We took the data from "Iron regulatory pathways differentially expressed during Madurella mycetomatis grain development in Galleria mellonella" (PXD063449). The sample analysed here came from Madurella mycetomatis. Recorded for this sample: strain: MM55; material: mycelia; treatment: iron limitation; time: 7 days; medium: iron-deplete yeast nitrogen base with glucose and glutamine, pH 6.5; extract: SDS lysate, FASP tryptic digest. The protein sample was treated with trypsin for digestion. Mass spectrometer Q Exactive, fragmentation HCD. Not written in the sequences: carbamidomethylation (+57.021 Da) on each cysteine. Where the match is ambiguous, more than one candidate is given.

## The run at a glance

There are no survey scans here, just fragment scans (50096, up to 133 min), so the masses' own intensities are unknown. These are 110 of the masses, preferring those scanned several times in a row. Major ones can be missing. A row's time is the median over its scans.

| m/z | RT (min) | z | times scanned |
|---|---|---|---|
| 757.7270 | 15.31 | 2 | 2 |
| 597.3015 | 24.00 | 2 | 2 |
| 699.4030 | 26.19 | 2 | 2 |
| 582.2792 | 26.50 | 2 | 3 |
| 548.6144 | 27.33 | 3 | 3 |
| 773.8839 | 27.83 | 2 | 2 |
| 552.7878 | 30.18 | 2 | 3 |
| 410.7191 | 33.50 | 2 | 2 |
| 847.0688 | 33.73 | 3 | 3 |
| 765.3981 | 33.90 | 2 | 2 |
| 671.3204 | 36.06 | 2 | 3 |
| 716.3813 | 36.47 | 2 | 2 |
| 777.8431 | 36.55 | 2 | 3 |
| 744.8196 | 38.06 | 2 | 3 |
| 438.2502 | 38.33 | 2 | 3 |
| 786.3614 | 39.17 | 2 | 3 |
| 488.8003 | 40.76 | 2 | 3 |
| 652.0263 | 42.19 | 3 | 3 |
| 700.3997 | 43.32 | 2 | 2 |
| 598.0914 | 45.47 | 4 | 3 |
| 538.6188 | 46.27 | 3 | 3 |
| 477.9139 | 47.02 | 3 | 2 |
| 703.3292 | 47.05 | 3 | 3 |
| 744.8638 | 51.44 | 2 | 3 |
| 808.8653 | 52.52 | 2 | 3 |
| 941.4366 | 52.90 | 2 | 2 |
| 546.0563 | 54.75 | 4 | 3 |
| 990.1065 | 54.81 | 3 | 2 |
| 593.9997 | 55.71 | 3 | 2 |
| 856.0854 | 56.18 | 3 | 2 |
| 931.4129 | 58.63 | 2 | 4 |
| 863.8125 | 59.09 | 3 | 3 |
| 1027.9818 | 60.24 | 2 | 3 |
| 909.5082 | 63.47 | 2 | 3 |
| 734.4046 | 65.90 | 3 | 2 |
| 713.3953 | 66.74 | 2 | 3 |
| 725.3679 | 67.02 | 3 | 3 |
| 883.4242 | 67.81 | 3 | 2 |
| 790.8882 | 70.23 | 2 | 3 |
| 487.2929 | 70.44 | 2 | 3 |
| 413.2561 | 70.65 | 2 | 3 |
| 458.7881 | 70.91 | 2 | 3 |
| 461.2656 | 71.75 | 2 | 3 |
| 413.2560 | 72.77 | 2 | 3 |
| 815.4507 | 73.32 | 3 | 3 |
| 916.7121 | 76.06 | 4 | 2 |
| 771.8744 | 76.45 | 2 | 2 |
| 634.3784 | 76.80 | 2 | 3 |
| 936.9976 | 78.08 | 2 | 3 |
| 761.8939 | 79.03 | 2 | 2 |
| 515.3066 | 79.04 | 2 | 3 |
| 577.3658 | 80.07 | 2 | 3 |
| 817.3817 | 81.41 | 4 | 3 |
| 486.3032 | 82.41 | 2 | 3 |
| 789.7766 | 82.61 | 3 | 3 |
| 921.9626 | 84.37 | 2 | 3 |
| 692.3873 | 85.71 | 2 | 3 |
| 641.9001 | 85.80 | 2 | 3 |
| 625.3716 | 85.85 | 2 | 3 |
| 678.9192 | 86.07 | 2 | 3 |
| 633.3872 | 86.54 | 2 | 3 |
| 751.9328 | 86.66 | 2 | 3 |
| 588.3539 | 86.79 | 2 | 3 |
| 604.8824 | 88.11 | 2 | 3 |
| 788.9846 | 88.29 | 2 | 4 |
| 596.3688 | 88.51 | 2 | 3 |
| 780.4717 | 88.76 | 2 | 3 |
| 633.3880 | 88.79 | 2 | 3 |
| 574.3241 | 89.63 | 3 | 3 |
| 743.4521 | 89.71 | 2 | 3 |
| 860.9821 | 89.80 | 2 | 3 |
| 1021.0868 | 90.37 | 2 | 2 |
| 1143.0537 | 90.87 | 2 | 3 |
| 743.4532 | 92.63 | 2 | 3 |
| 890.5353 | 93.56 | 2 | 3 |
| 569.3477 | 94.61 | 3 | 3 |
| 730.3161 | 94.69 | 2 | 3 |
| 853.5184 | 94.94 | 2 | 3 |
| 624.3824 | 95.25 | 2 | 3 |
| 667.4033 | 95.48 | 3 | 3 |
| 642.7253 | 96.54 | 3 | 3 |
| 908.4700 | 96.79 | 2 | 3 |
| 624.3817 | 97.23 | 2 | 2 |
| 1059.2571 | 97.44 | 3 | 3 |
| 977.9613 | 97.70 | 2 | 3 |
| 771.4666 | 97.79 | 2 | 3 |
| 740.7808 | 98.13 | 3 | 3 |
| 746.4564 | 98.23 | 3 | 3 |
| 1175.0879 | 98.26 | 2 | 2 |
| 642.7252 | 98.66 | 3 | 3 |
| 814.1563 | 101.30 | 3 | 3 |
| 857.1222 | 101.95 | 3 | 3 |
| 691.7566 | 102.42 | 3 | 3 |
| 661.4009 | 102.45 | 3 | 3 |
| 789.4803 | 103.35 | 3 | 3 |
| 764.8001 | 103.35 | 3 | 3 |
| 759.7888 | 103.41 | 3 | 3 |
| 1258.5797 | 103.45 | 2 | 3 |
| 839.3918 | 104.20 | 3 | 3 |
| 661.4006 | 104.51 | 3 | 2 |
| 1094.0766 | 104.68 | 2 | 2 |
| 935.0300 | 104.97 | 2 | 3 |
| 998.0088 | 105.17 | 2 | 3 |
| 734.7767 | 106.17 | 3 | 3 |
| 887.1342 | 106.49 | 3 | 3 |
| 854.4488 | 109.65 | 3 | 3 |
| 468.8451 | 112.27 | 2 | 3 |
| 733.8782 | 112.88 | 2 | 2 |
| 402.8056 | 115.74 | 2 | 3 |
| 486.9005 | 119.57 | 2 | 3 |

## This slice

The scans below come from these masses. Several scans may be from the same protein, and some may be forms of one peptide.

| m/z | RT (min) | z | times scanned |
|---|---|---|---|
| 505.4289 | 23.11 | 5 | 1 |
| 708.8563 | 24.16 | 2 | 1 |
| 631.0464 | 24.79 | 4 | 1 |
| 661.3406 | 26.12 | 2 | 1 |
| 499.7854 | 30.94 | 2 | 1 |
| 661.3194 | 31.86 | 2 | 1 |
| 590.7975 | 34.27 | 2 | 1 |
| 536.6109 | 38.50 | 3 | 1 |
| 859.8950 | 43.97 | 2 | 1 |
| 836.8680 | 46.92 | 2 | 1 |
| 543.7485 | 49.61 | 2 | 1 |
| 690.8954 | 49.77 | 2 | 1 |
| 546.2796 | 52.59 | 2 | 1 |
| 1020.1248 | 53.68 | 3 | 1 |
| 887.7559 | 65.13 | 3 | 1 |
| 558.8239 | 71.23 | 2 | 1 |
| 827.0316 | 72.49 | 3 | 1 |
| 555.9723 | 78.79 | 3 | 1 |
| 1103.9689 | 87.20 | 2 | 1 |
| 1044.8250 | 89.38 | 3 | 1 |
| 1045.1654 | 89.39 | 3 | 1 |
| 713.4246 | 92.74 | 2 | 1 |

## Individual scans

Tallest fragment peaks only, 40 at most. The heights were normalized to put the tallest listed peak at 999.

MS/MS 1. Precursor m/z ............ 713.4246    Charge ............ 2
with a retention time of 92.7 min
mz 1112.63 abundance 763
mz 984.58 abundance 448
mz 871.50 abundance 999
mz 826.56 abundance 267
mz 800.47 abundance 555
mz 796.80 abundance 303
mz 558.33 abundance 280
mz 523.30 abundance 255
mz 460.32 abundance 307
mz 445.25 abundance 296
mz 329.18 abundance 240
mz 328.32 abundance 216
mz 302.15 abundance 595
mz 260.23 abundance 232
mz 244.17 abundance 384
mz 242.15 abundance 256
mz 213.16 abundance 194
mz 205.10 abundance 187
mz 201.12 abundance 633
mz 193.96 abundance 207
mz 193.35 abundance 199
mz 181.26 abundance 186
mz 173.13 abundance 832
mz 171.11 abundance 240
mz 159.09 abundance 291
Possible identities: {"TVIGALAEILGNVR": "99%"}
Peak assignments:
ion	m/z
y(4)+	445.25
y(5)+	558.33
y(7)+	800.47
y(8)+	871.50
y(9)+	984.58
y(11)+	1112.63
b(2)+	201.12
a(2)+	173.13
int IG	171.11
int VI	213.16
int IGA	242.15

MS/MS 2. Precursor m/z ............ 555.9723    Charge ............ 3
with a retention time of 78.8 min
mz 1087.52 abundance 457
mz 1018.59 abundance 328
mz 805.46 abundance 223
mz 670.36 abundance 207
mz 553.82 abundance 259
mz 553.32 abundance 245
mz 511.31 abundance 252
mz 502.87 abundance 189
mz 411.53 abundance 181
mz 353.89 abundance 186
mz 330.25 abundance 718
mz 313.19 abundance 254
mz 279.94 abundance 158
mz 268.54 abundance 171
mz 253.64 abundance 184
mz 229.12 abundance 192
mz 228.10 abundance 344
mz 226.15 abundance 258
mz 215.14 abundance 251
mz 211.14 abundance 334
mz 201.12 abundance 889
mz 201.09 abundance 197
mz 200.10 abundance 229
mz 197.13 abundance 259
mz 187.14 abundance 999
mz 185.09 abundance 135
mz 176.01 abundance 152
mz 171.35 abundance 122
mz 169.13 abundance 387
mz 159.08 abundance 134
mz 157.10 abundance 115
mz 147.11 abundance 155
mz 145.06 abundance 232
Possible identities: unassigned

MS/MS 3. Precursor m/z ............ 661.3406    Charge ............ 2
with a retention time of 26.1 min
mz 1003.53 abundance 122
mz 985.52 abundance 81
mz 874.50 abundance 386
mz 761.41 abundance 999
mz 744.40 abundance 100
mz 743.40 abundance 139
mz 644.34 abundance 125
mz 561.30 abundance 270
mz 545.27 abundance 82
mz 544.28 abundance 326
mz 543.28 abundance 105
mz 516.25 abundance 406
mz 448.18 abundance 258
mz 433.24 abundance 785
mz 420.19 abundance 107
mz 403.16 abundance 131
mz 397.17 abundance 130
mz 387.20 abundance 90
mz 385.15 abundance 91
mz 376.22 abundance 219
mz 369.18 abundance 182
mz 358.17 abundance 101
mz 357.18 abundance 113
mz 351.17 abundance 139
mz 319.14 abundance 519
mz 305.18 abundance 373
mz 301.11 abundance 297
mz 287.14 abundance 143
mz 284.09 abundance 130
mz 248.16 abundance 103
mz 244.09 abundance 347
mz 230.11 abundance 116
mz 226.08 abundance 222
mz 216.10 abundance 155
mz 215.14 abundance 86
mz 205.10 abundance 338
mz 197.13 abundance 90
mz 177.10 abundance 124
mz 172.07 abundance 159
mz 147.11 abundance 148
Possible identities: {"FGNEIVTQGAGTK": "99%"}
Peak assignments:
ion	m/z
y(1)+	147.11
y(2)+	248.16
y(3)+	305.18
y(4)+	376.22
y(5)+	433.24
y(6)+	561.30
y(8)+	761.41
y(9)+	874.50
y(10)+	1003.53
b(2)+	205.10
b(3)+	319.14
b(4)+	448.18
y(6)-H2O+	543.28
y(6)-NH3+	544.28
y(7)-H2O+	644.34
y(8)-H2O+	743.40
y(8)-NH3+	744.40
y(10)-H2O+	985.52
a(2)+	177.10
a(4)+	420.19
int GN	172.07
int NE-CO	216.10
int NE-H2O	226.08
int TQ	230.11
int NE	244.09
int TQG	287.14
int GNE	301.11
int NEI	357.18
int TQGA	358.17

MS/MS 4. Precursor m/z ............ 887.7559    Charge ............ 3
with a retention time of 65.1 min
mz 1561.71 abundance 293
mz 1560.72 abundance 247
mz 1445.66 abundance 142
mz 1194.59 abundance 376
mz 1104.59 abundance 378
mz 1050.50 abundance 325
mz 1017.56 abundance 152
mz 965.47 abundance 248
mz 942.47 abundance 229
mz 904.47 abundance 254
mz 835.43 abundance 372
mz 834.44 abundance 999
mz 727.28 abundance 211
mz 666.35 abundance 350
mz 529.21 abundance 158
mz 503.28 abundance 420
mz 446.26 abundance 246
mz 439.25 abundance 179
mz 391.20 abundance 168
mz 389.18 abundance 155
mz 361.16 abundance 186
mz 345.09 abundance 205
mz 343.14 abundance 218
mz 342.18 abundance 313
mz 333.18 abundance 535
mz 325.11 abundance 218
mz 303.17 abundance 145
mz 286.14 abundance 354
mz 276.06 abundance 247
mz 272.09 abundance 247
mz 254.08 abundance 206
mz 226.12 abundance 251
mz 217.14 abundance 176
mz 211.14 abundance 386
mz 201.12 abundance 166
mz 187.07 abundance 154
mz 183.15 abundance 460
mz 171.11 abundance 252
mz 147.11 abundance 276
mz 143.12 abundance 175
Possible identities: {"VADCSIMPLLN(+0.98)GGHTQMPAYGIGEK selected as M+1": "90%"}
Peak assignments:
ion	m/z
y(1)+	147.11
y(3)+	333.18
y(4)+	446.26
y(5)+	503.28
y(6)+	666.35
y(8)+	834.44
y(9)+	965.47
y(11)+	1194.59
y(15)+	1560.72
y(18)++	942.47
b(2)+	171.11
b(3)+	286.14
a(2)+	143.12
int PL-CO	183.15
int AD	187.07
int SI	201.12
int PL	211.14
int DC	276.06
int IMP	342.18
int CSI-H2O	343.14
int CSI	361.16
int PAYG	389.18
int YGIG	391.20
int PLLN(+0.98)	439.25

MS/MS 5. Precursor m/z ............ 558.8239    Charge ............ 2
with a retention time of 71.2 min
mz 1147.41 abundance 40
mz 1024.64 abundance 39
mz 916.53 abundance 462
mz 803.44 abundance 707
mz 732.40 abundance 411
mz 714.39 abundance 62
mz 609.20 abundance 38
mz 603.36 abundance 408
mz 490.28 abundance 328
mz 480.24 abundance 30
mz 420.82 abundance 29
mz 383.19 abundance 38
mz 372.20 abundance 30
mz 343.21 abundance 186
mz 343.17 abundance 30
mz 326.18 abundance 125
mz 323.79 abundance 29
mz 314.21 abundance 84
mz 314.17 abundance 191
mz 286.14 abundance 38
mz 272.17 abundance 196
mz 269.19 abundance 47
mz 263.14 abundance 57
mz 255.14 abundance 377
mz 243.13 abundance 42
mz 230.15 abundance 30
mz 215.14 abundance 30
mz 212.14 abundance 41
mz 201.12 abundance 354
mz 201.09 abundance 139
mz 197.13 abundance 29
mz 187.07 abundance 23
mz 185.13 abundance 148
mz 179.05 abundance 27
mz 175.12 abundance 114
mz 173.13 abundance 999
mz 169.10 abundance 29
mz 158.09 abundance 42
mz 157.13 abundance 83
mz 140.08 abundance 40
Possible identities: {"SIIAELFAPR": "99%"}
Peak assignments:
ion	m/z
y(1)+	175.12
y(2)+	272.17
y(3)+	343.21
y(4)+	490.28
y(5)+	603.36
y(6)+	732.40
y(7)+	803.44
y(8)+	916.53
b(2)+	201.12
b(3)+	314.21
y(1)-NH3+	158.09
y(2)-NH3+	255.14
y(3)-NH3+	326.18
y(6)-H2O+	714.39
a(2)+	173.13
int IA-CO	157.13
int AP	169.10
int IA	185.13
int AE	201.09
int EL-CO	215.14
int EL	243.13
int IAE	314.17

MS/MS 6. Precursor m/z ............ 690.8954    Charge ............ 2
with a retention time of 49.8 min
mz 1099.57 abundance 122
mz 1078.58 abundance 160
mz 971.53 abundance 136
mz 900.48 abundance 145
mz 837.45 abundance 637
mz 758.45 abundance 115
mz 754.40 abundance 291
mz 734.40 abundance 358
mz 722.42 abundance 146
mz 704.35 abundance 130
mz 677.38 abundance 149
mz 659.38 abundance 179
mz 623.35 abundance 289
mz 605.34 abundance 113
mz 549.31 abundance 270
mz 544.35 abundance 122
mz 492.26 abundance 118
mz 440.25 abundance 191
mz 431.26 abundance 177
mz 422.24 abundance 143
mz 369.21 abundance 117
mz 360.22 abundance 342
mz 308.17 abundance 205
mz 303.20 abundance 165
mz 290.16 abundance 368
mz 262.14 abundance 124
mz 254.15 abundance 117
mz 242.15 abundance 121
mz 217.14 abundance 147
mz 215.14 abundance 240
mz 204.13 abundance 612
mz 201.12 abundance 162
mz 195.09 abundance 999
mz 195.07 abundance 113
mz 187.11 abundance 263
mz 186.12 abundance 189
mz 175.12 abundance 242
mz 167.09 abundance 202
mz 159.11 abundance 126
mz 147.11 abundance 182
Possible identities: {"HGITTLVDLAGVGK": "99%"}
Peak assignments:
ion	m/z
y(1)+	147.11
y(2)+	204.13
y(3)+	303.20
y(4)+	360.22
y(5)+	431.26
y(6)+	544.35
y(7)+	659.38
y(8)+	758.45
b(2)+	195.09
b(3)+	308.17
b(6)+	623.35
b(7)+	722.42
b(8)+	837.45
b(11)+	1078.58
y(2)-H2O+	186.12
y(2)-NH3+	187.11
b(3)-H2O+	290.16
b(5)-H2O+	492.26
b(6)-H2O+	605.34
a(2)+	167.09
int IT	215.14
int LAG	242.15

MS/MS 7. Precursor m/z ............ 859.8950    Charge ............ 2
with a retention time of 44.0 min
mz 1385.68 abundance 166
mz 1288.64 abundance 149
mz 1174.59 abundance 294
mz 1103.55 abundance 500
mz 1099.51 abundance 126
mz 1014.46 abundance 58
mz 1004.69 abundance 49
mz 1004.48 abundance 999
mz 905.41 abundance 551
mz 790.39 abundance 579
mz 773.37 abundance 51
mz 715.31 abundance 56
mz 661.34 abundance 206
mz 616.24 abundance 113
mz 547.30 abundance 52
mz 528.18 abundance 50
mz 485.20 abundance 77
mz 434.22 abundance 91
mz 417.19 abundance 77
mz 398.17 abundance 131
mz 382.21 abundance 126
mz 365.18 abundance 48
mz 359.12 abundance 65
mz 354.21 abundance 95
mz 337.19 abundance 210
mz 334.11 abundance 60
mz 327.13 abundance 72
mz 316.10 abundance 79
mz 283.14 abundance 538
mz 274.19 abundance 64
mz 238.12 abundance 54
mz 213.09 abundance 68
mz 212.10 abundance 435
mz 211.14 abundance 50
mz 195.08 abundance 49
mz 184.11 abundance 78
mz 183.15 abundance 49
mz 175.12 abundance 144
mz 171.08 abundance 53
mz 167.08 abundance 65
Possible identities: {"MSDPNAVVDENLCVR": "99%"}
Peak assignments:
ion	m/z
y(1)+	175.12
y(2)+	274.19
y(3)+	434.22
y(4)+	547.30
y(5)+	661.34
y(6)+	790.39
y(7)+	905.41
y(8)+	1004.48
y(9)+	1103.55
y(10)+	1174.59
y(11)+	1288.64
y(12)+	1385.68
b(3)+	334.11
b(6)+	616.24
b(7)+	715.31
y(3)-NH3+	417.19
b(3)-H2O+	316.10
b(5)-NH3+	528.18
int PN-CO	184.11
int PN	212.10
int DP	213.09
int PNA	283.14
int DPN	327.13
int DEN	359.12
int PNAV	382.21
int DPNA	398.17

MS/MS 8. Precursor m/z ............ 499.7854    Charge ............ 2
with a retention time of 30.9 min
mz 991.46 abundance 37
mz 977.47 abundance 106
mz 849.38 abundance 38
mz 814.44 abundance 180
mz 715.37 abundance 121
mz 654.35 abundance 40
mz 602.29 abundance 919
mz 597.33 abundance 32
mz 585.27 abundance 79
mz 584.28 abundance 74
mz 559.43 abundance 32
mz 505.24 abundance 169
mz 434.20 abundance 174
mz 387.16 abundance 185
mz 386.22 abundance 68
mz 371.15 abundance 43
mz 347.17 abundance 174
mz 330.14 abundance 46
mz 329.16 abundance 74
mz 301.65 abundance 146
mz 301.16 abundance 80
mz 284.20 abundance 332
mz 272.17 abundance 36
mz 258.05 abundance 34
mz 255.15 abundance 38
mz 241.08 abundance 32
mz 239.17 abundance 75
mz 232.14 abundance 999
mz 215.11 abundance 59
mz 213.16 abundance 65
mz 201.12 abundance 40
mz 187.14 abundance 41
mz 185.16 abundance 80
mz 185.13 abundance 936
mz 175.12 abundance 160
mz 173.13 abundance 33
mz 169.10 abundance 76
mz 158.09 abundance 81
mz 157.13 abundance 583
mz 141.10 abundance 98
Possible identities: {"ALVIAGSDPR": "99%"}
Peak assignments:
ion	m/z
y(1)+	175.12
y(2)+	272.17
y(6)+	602.29
y(6)++	301.65
y(7)+	715.37
y(8)+	814.44
b(2)+	185.13
b(3)+	284.20
y(1)-NH3+	158.09
y(2)-NH3+	255.15
y(6)-H2O+	584.28
y(6)-NH3+	585.27
a(2)+	157.13
int LV-CO	185.16
int LV	213.16

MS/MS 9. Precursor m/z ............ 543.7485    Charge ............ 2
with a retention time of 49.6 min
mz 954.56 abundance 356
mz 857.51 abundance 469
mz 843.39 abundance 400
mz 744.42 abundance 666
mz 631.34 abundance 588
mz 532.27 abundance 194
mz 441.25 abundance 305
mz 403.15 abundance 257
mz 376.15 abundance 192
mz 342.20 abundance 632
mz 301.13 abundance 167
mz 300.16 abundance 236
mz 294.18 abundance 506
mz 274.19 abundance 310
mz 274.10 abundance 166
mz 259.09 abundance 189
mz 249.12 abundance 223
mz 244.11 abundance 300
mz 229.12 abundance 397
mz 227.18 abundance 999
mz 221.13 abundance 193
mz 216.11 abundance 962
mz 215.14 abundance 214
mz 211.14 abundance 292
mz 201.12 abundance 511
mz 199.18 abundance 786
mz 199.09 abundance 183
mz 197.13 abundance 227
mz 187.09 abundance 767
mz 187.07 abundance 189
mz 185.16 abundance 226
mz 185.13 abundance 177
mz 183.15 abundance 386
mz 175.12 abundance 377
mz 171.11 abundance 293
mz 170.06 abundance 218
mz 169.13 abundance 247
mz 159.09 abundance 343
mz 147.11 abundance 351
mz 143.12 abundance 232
Possible identities: {"GWSGEEFFK": "98%"}
Peak assignments:
ion	m/z
y(1)+	147.11
y(2)+	294.18
y(3)+	441.25
y(7)+	843.39
b(2)+	244.11
a(2)+	216.11
int SGE	274.10
int SGEE	403.15
imm. W	159.09

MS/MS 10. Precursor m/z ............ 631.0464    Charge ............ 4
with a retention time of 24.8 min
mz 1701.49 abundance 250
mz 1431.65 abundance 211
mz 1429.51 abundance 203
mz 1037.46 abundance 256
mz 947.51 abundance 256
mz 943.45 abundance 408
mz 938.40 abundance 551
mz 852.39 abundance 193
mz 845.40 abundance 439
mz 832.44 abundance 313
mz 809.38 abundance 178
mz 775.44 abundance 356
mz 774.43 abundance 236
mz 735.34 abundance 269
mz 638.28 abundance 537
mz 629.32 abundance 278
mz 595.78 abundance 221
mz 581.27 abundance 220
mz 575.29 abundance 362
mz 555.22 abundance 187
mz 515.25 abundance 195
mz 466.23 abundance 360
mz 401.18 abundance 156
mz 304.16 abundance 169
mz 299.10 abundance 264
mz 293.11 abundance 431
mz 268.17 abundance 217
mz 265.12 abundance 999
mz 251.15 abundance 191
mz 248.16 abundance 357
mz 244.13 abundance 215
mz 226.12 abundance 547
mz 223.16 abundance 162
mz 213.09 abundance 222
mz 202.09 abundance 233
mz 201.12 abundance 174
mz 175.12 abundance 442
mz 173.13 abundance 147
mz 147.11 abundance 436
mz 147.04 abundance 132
Possible identities: {"YETDKPGLTNDHLVYHGDSMTK": "90%"}
Peak assignments:
ion	m/z
y(1)+	147.11
y(2)+	248.16
y(4)+	466.23
y(5)+	581.27
y(6)+	638.28
y(8)+	938.40
y(9)+	1037.46
y(14)++	809.38
b(2)+	293.11
a(2)+	265.12
int PGL	268.17

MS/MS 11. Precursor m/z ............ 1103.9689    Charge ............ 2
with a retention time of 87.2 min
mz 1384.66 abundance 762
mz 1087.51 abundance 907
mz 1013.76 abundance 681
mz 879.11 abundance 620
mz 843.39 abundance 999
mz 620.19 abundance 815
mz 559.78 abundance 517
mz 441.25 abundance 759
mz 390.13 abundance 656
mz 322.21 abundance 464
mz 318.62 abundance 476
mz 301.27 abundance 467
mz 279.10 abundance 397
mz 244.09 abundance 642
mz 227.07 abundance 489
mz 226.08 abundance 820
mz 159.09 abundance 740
Possible identities: {"QDYDDWGLQGWSGEEFFK": "60%"}
Peak assignments:
ion	m/z
y(3)+	441.25
y(7)+	843.39
y(12)+	1384.66
b(2)+	244.09
b(2)-H2O+	226.08
b(2)-NH3+	227.07
b(3)-NH3+	390.13
b(5)-NH3+	620.19
int DY	279.10
imm. W	159.09

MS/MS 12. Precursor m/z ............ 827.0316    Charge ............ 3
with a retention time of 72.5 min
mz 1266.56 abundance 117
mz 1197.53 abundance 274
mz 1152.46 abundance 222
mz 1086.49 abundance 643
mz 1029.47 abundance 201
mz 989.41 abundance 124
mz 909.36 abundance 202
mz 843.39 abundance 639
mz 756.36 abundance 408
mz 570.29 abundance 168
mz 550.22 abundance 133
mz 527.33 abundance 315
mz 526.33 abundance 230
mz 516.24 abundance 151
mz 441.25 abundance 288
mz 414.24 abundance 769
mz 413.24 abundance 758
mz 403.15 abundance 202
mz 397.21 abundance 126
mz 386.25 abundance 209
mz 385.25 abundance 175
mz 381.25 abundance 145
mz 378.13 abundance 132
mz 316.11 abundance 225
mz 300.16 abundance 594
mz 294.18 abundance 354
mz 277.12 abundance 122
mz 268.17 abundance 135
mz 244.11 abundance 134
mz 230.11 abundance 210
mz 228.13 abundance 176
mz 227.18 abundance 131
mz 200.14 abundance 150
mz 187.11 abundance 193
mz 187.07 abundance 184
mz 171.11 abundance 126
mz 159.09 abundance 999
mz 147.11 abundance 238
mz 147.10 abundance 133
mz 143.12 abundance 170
Compared with scan 9, the neutral mass is about 1392.59 Da heavier. The peaks in common include that scan's y(1)+, y(2)+, y(3)+ and y(7)+.
Possible identities: {"GSKQDYDDWGLQGWSGEEFFK": "99%"}
Peak assignments:
ion	m/z
y(1)+	147.11
y(2)+	294.18
y(3)+	441.25
y(4)+	570.29
y(6)+	756.36
y(7)+	843.39
y(8)+	1029.47
y(9)+	1086.49
b(5)+	516.24
b(8)+	909.36
b(10)+	1152.46
y(10)-NH3+	1197.53
int GL-CO	143.12
int GL	171.11
int GE	187.07
int WG	244.11
int EF	277.12
int GEE	316.11
int SGEE	403.15
imm. W	159.09

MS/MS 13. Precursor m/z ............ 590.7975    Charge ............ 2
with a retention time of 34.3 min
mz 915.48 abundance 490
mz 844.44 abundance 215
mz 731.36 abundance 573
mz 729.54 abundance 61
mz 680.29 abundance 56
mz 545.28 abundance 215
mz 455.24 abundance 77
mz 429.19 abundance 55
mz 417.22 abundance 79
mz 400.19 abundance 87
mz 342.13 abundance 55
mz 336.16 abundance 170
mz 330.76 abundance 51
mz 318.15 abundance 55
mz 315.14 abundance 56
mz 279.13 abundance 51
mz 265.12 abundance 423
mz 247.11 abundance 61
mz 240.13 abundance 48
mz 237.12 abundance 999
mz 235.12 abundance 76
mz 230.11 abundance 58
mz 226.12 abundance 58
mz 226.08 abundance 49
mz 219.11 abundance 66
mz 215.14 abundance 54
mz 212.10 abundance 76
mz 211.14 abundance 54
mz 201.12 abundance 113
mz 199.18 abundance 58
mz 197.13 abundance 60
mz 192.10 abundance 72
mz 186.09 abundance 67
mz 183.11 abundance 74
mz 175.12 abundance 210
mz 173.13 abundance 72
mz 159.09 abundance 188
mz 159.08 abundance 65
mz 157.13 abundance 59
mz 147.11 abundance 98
Possible identities: {"TYALWQNQR selected as M+1": "99%"}
Peak assignments:
ion	m/z
y(1)+	175.12
y(3)+	417.22
y(4)+	545.28
y(5)+	731.36
y(6)+	844.44
y(7)+	915.48
b(2)+	265.12
b(3)+	336.16
y(3)-NH3+	400.19
b(2)-H2O+	247.11
b(3)-H2O+	318.15
a(2)+	237.12
int WQ	315.14
int WQN	429.19
imm. W	159.09

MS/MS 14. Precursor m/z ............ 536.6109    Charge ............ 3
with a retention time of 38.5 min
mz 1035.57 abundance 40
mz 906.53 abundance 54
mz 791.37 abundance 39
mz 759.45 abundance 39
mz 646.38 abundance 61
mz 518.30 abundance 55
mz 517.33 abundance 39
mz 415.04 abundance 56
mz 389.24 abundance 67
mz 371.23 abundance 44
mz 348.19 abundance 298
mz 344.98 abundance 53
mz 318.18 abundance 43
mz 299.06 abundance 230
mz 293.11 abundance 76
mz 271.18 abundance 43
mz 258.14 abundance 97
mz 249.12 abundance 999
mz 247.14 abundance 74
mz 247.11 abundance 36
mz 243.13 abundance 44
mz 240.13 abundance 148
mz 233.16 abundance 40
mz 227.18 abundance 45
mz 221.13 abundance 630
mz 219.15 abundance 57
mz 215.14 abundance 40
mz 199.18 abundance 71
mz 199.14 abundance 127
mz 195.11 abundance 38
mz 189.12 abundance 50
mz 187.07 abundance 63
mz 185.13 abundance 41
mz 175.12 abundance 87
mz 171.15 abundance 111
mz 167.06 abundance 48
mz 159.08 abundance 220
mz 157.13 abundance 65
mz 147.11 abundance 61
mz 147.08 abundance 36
Possible identities: {"DAEEKEFLEKLEK": "99%"}
Peak assignments:
ion	m/z
y(1)+	147.11
y(3)+	389.24
y(4)+	517.33
y(5)+	646.38
y(6)+	759.45
y(7)+	906.53
y(8)+	1035.57
b(2)+	187.07
y(2)-H2O+	258.14
y(3)-H2O+	371.23
a(2)+	159.08

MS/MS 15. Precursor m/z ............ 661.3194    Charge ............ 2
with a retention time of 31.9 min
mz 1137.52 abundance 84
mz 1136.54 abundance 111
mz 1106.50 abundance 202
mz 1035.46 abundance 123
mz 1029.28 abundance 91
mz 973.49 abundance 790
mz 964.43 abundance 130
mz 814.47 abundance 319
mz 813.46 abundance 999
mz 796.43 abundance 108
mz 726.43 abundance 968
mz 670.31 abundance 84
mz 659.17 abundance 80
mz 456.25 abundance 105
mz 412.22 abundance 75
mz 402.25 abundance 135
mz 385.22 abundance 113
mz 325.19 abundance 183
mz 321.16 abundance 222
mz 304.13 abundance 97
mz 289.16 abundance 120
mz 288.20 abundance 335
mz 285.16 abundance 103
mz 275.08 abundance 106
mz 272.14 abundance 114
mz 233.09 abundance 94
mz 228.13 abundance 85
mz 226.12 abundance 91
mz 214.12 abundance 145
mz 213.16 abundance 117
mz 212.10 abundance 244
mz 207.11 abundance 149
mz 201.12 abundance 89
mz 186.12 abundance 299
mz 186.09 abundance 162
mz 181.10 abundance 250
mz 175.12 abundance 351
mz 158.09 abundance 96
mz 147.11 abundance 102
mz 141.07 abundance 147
Possible identities: {"GGAYCSPNILNR": "99%"}
Peak assignments:
ion	m/z
y(1)+	175.12
y(2)+	289.16
y(3)+	402.25
y(6)+	726.43
y(7)+	813.46
y(8)+	973.49
b(3)+	186.09
y(2)-NH3+	272.14
y(3)-NH3+	385.22
y(7)-NH3+	796.43
a(3)+	158.09
int PN	212.10
int NI	228.13
int PNI	325.19
int SPNI	412.22

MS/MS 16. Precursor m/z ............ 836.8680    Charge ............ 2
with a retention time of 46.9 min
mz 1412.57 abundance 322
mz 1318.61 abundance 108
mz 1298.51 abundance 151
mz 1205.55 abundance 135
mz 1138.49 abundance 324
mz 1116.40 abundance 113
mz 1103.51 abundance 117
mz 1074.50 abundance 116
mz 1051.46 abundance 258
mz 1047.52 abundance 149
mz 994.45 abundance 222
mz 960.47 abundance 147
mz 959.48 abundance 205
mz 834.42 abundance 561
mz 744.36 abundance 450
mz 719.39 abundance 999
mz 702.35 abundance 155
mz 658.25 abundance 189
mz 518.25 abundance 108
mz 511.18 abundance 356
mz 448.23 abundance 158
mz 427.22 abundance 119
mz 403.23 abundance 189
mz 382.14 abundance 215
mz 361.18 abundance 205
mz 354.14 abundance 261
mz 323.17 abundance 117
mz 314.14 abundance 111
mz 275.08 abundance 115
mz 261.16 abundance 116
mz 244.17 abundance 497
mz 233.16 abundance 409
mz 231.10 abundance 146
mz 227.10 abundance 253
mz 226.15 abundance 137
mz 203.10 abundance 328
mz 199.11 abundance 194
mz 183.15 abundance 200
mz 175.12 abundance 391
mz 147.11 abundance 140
Possible identities: {"FLGGCSGCN(+0.98)GTLCIR": "99%"}
Peak assignments:
ion	m/z
y(1)+	175.12
y(3)+	448.23
y(6)+	719.39
y(7)+	834.42
y(8)+	994.45
y(9)+	1051.46
y(10)+	1138.49
y(13)+	1412.57
b(2)+	261.16
y(6)-NH3+	702.35
a(2)+	233.16
int GGC	275.08

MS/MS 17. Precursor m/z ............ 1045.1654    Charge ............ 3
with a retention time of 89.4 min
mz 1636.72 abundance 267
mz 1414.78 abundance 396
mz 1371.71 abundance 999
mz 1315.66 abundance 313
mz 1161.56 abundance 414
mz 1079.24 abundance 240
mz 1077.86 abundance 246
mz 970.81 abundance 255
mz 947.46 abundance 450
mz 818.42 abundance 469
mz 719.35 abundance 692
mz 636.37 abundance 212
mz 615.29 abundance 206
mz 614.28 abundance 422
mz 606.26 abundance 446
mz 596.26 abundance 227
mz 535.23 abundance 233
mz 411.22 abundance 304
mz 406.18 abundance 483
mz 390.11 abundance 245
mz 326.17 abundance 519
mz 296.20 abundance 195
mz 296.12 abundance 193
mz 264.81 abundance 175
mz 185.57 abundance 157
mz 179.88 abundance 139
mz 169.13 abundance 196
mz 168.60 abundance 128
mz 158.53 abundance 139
Possible identities: {"SADPTAAPVVDCNYLADPLDVEVLAEACR selected as M+2": "90%"}
Peak assignments:
ion	m/z
y(3)+	406.18
y(4)+	535.23
y(5)+	606.26
y(6)+	719.35
y(7)+	818.42
y(8)+	947.46
y(10)+	1161.56
y(12)+	1371.71
b(7)+	614.28
b(7)-H2O+	596.26
int PVV	296.20
int DPL	326.17
int DCN	390.11
int PVVD	411.22

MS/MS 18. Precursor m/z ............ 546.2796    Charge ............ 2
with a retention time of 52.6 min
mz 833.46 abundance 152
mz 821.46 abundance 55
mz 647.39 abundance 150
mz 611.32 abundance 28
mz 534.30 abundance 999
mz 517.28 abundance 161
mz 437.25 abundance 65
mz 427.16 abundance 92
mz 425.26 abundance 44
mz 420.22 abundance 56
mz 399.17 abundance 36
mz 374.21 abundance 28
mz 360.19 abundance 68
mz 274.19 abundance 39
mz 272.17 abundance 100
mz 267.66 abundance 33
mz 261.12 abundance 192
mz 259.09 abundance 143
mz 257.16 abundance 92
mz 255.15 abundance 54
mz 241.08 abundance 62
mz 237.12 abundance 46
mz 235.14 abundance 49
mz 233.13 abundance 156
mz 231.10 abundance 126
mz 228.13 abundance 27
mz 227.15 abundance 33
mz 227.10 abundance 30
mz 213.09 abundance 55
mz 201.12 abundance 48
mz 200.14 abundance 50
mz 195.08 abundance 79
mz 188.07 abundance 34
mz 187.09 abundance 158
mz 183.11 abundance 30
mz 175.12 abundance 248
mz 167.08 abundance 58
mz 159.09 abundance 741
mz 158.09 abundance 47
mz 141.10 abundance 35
Possible identities: {"EEWIPYVR": "99%"}
Peak assignments:
ion	m/z
y(1)+	175.12
y(2)+	274.19
y(3)+	437.25
y(4)+	534.30
y(4)++	267.66
y(5)+	647.39
y(6)+	833.46
b(2)+	259.09
y(1)-NH3+	158.09
y(2)-NH3+	257.16
y(3)-NH3+	420.22
y(4)-NH3+	517.28
b(2)-H2O+	241.08
b(3)-H2O+	427.16
a(2)+	231.10
int PY-CO	233.13
int PY	261.12
int PYV	360.19
int IPY	374.21
imm. W	159.09

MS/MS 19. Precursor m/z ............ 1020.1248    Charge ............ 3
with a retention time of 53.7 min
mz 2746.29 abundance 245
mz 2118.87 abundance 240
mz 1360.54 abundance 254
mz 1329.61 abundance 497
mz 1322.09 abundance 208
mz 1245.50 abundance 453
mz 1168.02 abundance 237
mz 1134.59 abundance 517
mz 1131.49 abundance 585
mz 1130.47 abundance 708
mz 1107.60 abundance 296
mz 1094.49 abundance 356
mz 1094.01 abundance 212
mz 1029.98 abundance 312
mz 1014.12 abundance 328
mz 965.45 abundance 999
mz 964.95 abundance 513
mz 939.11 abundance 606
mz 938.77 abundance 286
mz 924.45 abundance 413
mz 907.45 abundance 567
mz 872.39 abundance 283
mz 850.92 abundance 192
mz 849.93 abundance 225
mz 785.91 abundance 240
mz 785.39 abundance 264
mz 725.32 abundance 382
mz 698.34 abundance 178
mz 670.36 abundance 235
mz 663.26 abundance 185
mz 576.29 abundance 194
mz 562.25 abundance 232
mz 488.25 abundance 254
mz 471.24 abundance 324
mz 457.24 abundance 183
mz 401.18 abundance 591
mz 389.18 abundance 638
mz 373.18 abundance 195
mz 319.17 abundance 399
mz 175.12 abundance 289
Possible identities: {"(+42.01)-SDRPLSSRPLPSSFEDDEEFYNESGR": "90%"}
Peak assignments:
ion	m/z
y(1)+	175.12
y(3)+	319.17
y(5)+	562.25
y(6)+	725.32
y(7)+	872.39
y(9)+	1130.47
y(10)+	1245.50
y(11)+	1360.54
y(23)++	1329.61
y(24)+++	938.77
b(3)+	401.18
b(6)+	698.34
b(7)+	785.39
b(8)++	471.24
b(15)++	849.93
b(16)++	907.45
b(17)++	964.95
b(19)++	1094.01
b(8)-NH3+	924.45
b(10)-NH3+	1134.59
a(3)+	373.18
p-H2O+++	1014.12
int PSSFED	663.26
y(24)+++ 13C	939.11
b(17)++ 13C	965.45

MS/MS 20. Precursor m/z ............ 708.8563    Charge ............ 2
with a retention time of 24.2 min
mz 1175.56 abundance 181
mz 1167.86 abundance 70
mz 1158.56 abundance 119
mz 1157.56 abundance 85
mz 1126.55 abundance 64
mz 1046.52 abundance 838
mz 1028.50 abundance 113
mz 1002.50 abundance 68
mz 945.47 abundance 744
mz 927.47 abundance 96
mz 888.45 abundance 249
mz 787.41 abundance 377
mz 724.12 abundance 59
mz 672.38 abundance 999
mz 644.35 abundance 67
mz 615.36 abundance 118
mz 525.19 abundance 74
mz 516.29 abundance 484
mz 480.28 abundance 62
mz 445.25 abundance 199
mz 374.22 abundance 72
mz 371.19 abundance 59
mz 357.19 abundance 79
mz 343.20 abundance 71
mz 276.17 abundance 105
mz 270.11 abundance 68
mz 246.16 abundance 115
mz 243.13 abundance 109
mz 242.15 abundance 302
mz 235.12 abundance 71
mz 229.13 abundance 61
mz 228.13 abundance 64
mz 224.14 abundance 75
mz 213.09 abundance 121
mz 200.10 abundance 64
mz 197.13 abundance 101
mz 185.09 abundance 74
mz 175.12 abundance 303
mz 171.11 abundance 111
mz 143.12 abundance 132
Possible identities: {"AGLETGTDGVAAQAR": "99%"}
Peak assignments:
ion	m/z
y(1)+	175.12
y(2)+	246.16
y(3)+	374.22
y(4)+	445.25
y(5)+	516.29
y(6)+	615.36
y(7)+	672.38
y(8)+	787.41
y(9)+	888.45
y(10)+	945.47
y(11)+	1046.52
y(12)+	1175.56
b(3)+	242.15
b(4)+	371.19
y(2)-NH3+	229.13
y(3)-NH3+	357.19
y(10)-H2O+	927.47
y(11)-H2O+	1028.50
y(12)-H2O+	1157.56
b(3)-H2O+	224.14
a(4)+	343.20
int GL-CO	143.12
int GL	171.11
int AQ	200.10
int GVA	228.13
int LE	243.13
y(12)-H2O+ 13C	1158.56

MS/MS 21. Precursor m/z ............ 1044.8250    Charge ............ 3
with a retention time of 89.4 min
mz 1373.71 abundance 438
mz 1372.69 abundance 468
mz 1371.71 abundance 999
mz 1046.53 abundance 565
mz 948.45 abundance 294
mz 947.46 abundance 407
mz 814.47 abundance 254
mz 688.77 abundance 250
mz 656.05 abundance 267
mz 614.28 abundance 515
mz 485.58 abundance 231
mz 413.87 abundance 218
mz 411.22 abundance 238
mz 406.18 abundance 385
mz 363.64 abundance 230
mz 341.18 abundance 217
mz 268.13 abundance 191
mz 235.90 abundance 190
Possible identities: {"SADPTAAPVVDCNYLADPLDVEVLAEACR selected as M+1": "50%", "SADPTAAPVVDCN(+0.98)YLADPLDVEVLAEACR": "10%"}
Peak assignments for the first candidate:
ion	m/z
y(3)+	406.18
y(8)+	947.46
y(9)+	1046.53
y(12)+	1371.71
b(7)+	614.28
int PTAA	341.18
int PVVD	411.22

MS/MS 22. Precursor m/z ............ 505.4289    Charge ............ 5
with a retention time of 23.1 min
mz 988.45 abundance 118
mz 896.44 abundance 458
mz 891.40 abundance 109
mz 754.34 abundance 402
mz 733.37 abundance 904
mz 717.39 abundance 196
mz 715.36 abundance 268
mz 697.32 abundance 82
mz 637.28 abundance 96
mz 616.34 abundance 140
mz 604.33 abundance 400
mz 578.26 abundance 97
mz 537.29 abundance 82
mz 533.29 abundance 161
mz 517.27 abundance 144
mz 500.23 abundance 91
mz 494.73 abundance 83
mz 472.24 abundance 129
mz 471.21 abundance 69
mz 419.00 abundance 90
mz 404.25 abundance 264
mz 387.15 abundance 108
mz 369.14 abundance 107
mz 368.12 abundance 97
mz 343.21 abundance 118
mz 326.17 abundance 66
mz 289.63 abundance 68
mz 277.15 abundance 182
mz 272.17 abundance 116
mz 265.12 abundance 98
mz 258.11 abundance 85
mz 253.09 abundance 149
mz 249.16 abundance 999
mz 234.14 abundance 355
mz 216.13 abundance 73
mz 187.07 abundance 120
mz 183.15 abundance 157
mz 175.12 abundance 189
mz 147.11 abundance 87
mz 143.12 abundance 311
Possible identities: {"GLPLDHDMFSHGNNPHGCGHAPR": "90%"}
Peak assignments:
ion	m/z
y(1)+	175.12
y(2)+	272.17
y(3)+	343.21
y(5)+	537.29
y(6)+	697.32
y(7)+	754.34
y(8)+	891.40
y(9)+	988.45
y(9)++	494.73
y(12)++	637.28
a(2)+	143.12
int PLD	326.17
int DHD	368.12
int PLDHD	578.26

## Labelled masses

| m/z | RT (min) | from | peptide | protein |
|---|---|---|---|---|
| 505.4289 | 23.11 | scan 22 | GLPLDHDMFSHGNNPHGCGHAPR | Pyranose dehydrogenase 3 (A0A150ASY8) |
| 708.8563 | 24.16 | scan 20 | AGLETGTDGVAAQAR | Respiratory supercomplex factor 1, mitochondrial (A0A175VSS0) |
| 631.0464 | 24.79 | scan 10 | YETDKPGLTNDHLVYHGDSMTK | Pyranose dehydrogenase 3 (A0A150ASY8) |
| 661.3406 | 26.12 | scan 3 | FGNEIVTQGAGTK | Pyranose dehydrogenase 3 (A0A150ASY8) |
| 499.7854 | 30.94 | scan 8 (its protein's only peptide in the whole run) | ALVIAGSDPR | Gylcosyl hydrolase 115 C-terminal domain-containing protein (A0A175WC29) (rests on one peptide) |
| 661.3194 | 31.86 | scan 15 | GGAYCSPNILNR | Pyranose dehydrogenase 3 (A0A150ASY8) |
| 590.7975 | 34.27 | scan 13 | TYALWQNQR selected as M+1 | Pyranose dehydrogenase 3 (A0A150ASY8) |
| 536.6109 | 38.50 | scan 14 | DAEEKEFLEKLEK | Respiratory supercomplex factor 1, mitochondrial (A0A175VSS0) |
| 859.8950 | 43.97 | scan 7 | MSDPNAVVDENLCVR | Pyranose dehydrogenase 3 (A0A150ASY8) |
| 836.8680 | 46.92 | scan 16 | FLGGCSGCN(+0.98)GTLCIR | Pyranose dehydrogenase 3 (A0A150ASY8) |
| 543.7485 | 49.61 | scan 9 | GWSGEEFFK | Pyranose dehydrogenase 3 (A0A150ASY8) |
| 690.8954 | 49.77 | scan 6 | HGITTLVDLAGVGK | Pyranose dehydrogenase 3 (A0A150ASY8) |
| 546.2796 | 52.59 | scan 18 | EEWIPYVR | Pyranose dehydrogenase 3 (A0A150ASY8) |
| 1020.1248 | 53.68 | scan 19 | (+42.01)-SDRPLSSRPLPSSFEDDEEFYNESGR | Respiratory supercomplex factor 1, mitochondrial (A0A175VSS0) |
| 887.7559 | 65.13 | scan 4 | VADCSIMPLLN(+0.98)GGHTQMPAYGIGEK selected as M+1 | Pyranose dehydrogenase 3 (A0A150ASY8) |
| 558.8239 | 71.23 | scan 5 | SIIAELFAPR | Pyranose dehydrogenase 3 (A0A150ASY8) |
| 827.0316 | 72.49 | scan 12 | GSKQDYDDWGLQGWSGEEFFK | Pyranose dehydrogenase 3 (A0A150ASY8) |
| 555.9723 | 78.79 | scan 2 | not assigned | - |
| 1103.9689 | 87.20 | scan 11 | QDYDDWGLQGWSGEEFFK (uncertain) | Pyranose dehydrogenase 3 (A0A150ASY8), if the peptide is right |
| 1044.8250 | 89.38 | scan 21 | SADPTAAPVVDCNYLADPLDVEVLAEACR selected as M+1 (uncertain) | Pyranose dehydrogenase 3 (A0A150ASY8), if the peptide is right |
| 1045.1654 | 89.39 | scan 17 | SADPTAAPVVDCNYLADPLDVEVLAEACR selected as M+2 | Pyranose dehydrogenase 3 (A0A150ASY8) |
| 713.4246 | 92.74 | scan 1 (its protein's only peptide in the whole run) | TVIGALAEILGNVR | H/ACA ribonucleoprotein complex non-core subunit NAF1 (A0A175VY46) (rests on one peptide) |

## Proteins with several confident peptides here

- Scans 3, 4, 5, 6, 7, 9, 10, 12, 13, 15, 16, 17, 18 and 22: 14 peptides of Pyranose dehydrogenase 3 (MMYC01_200074, A0A150ASY8). These scans cover residues 91-126, 175-197, 268-279, 291-304, 316-346, 421-430, 439-480, 500-507, 525-539 and 546-570 of its 584 residues. Scans 11 and 21 may belong here too.
- Scans 14, 19 and 20: 3 peptides of Respiratory supercomplex factor 1, mitochondrial (MMYC01_208419, A0A175VSS0). These scans cover residues 2-27, 125-137 and 146-160 of its 236 residues.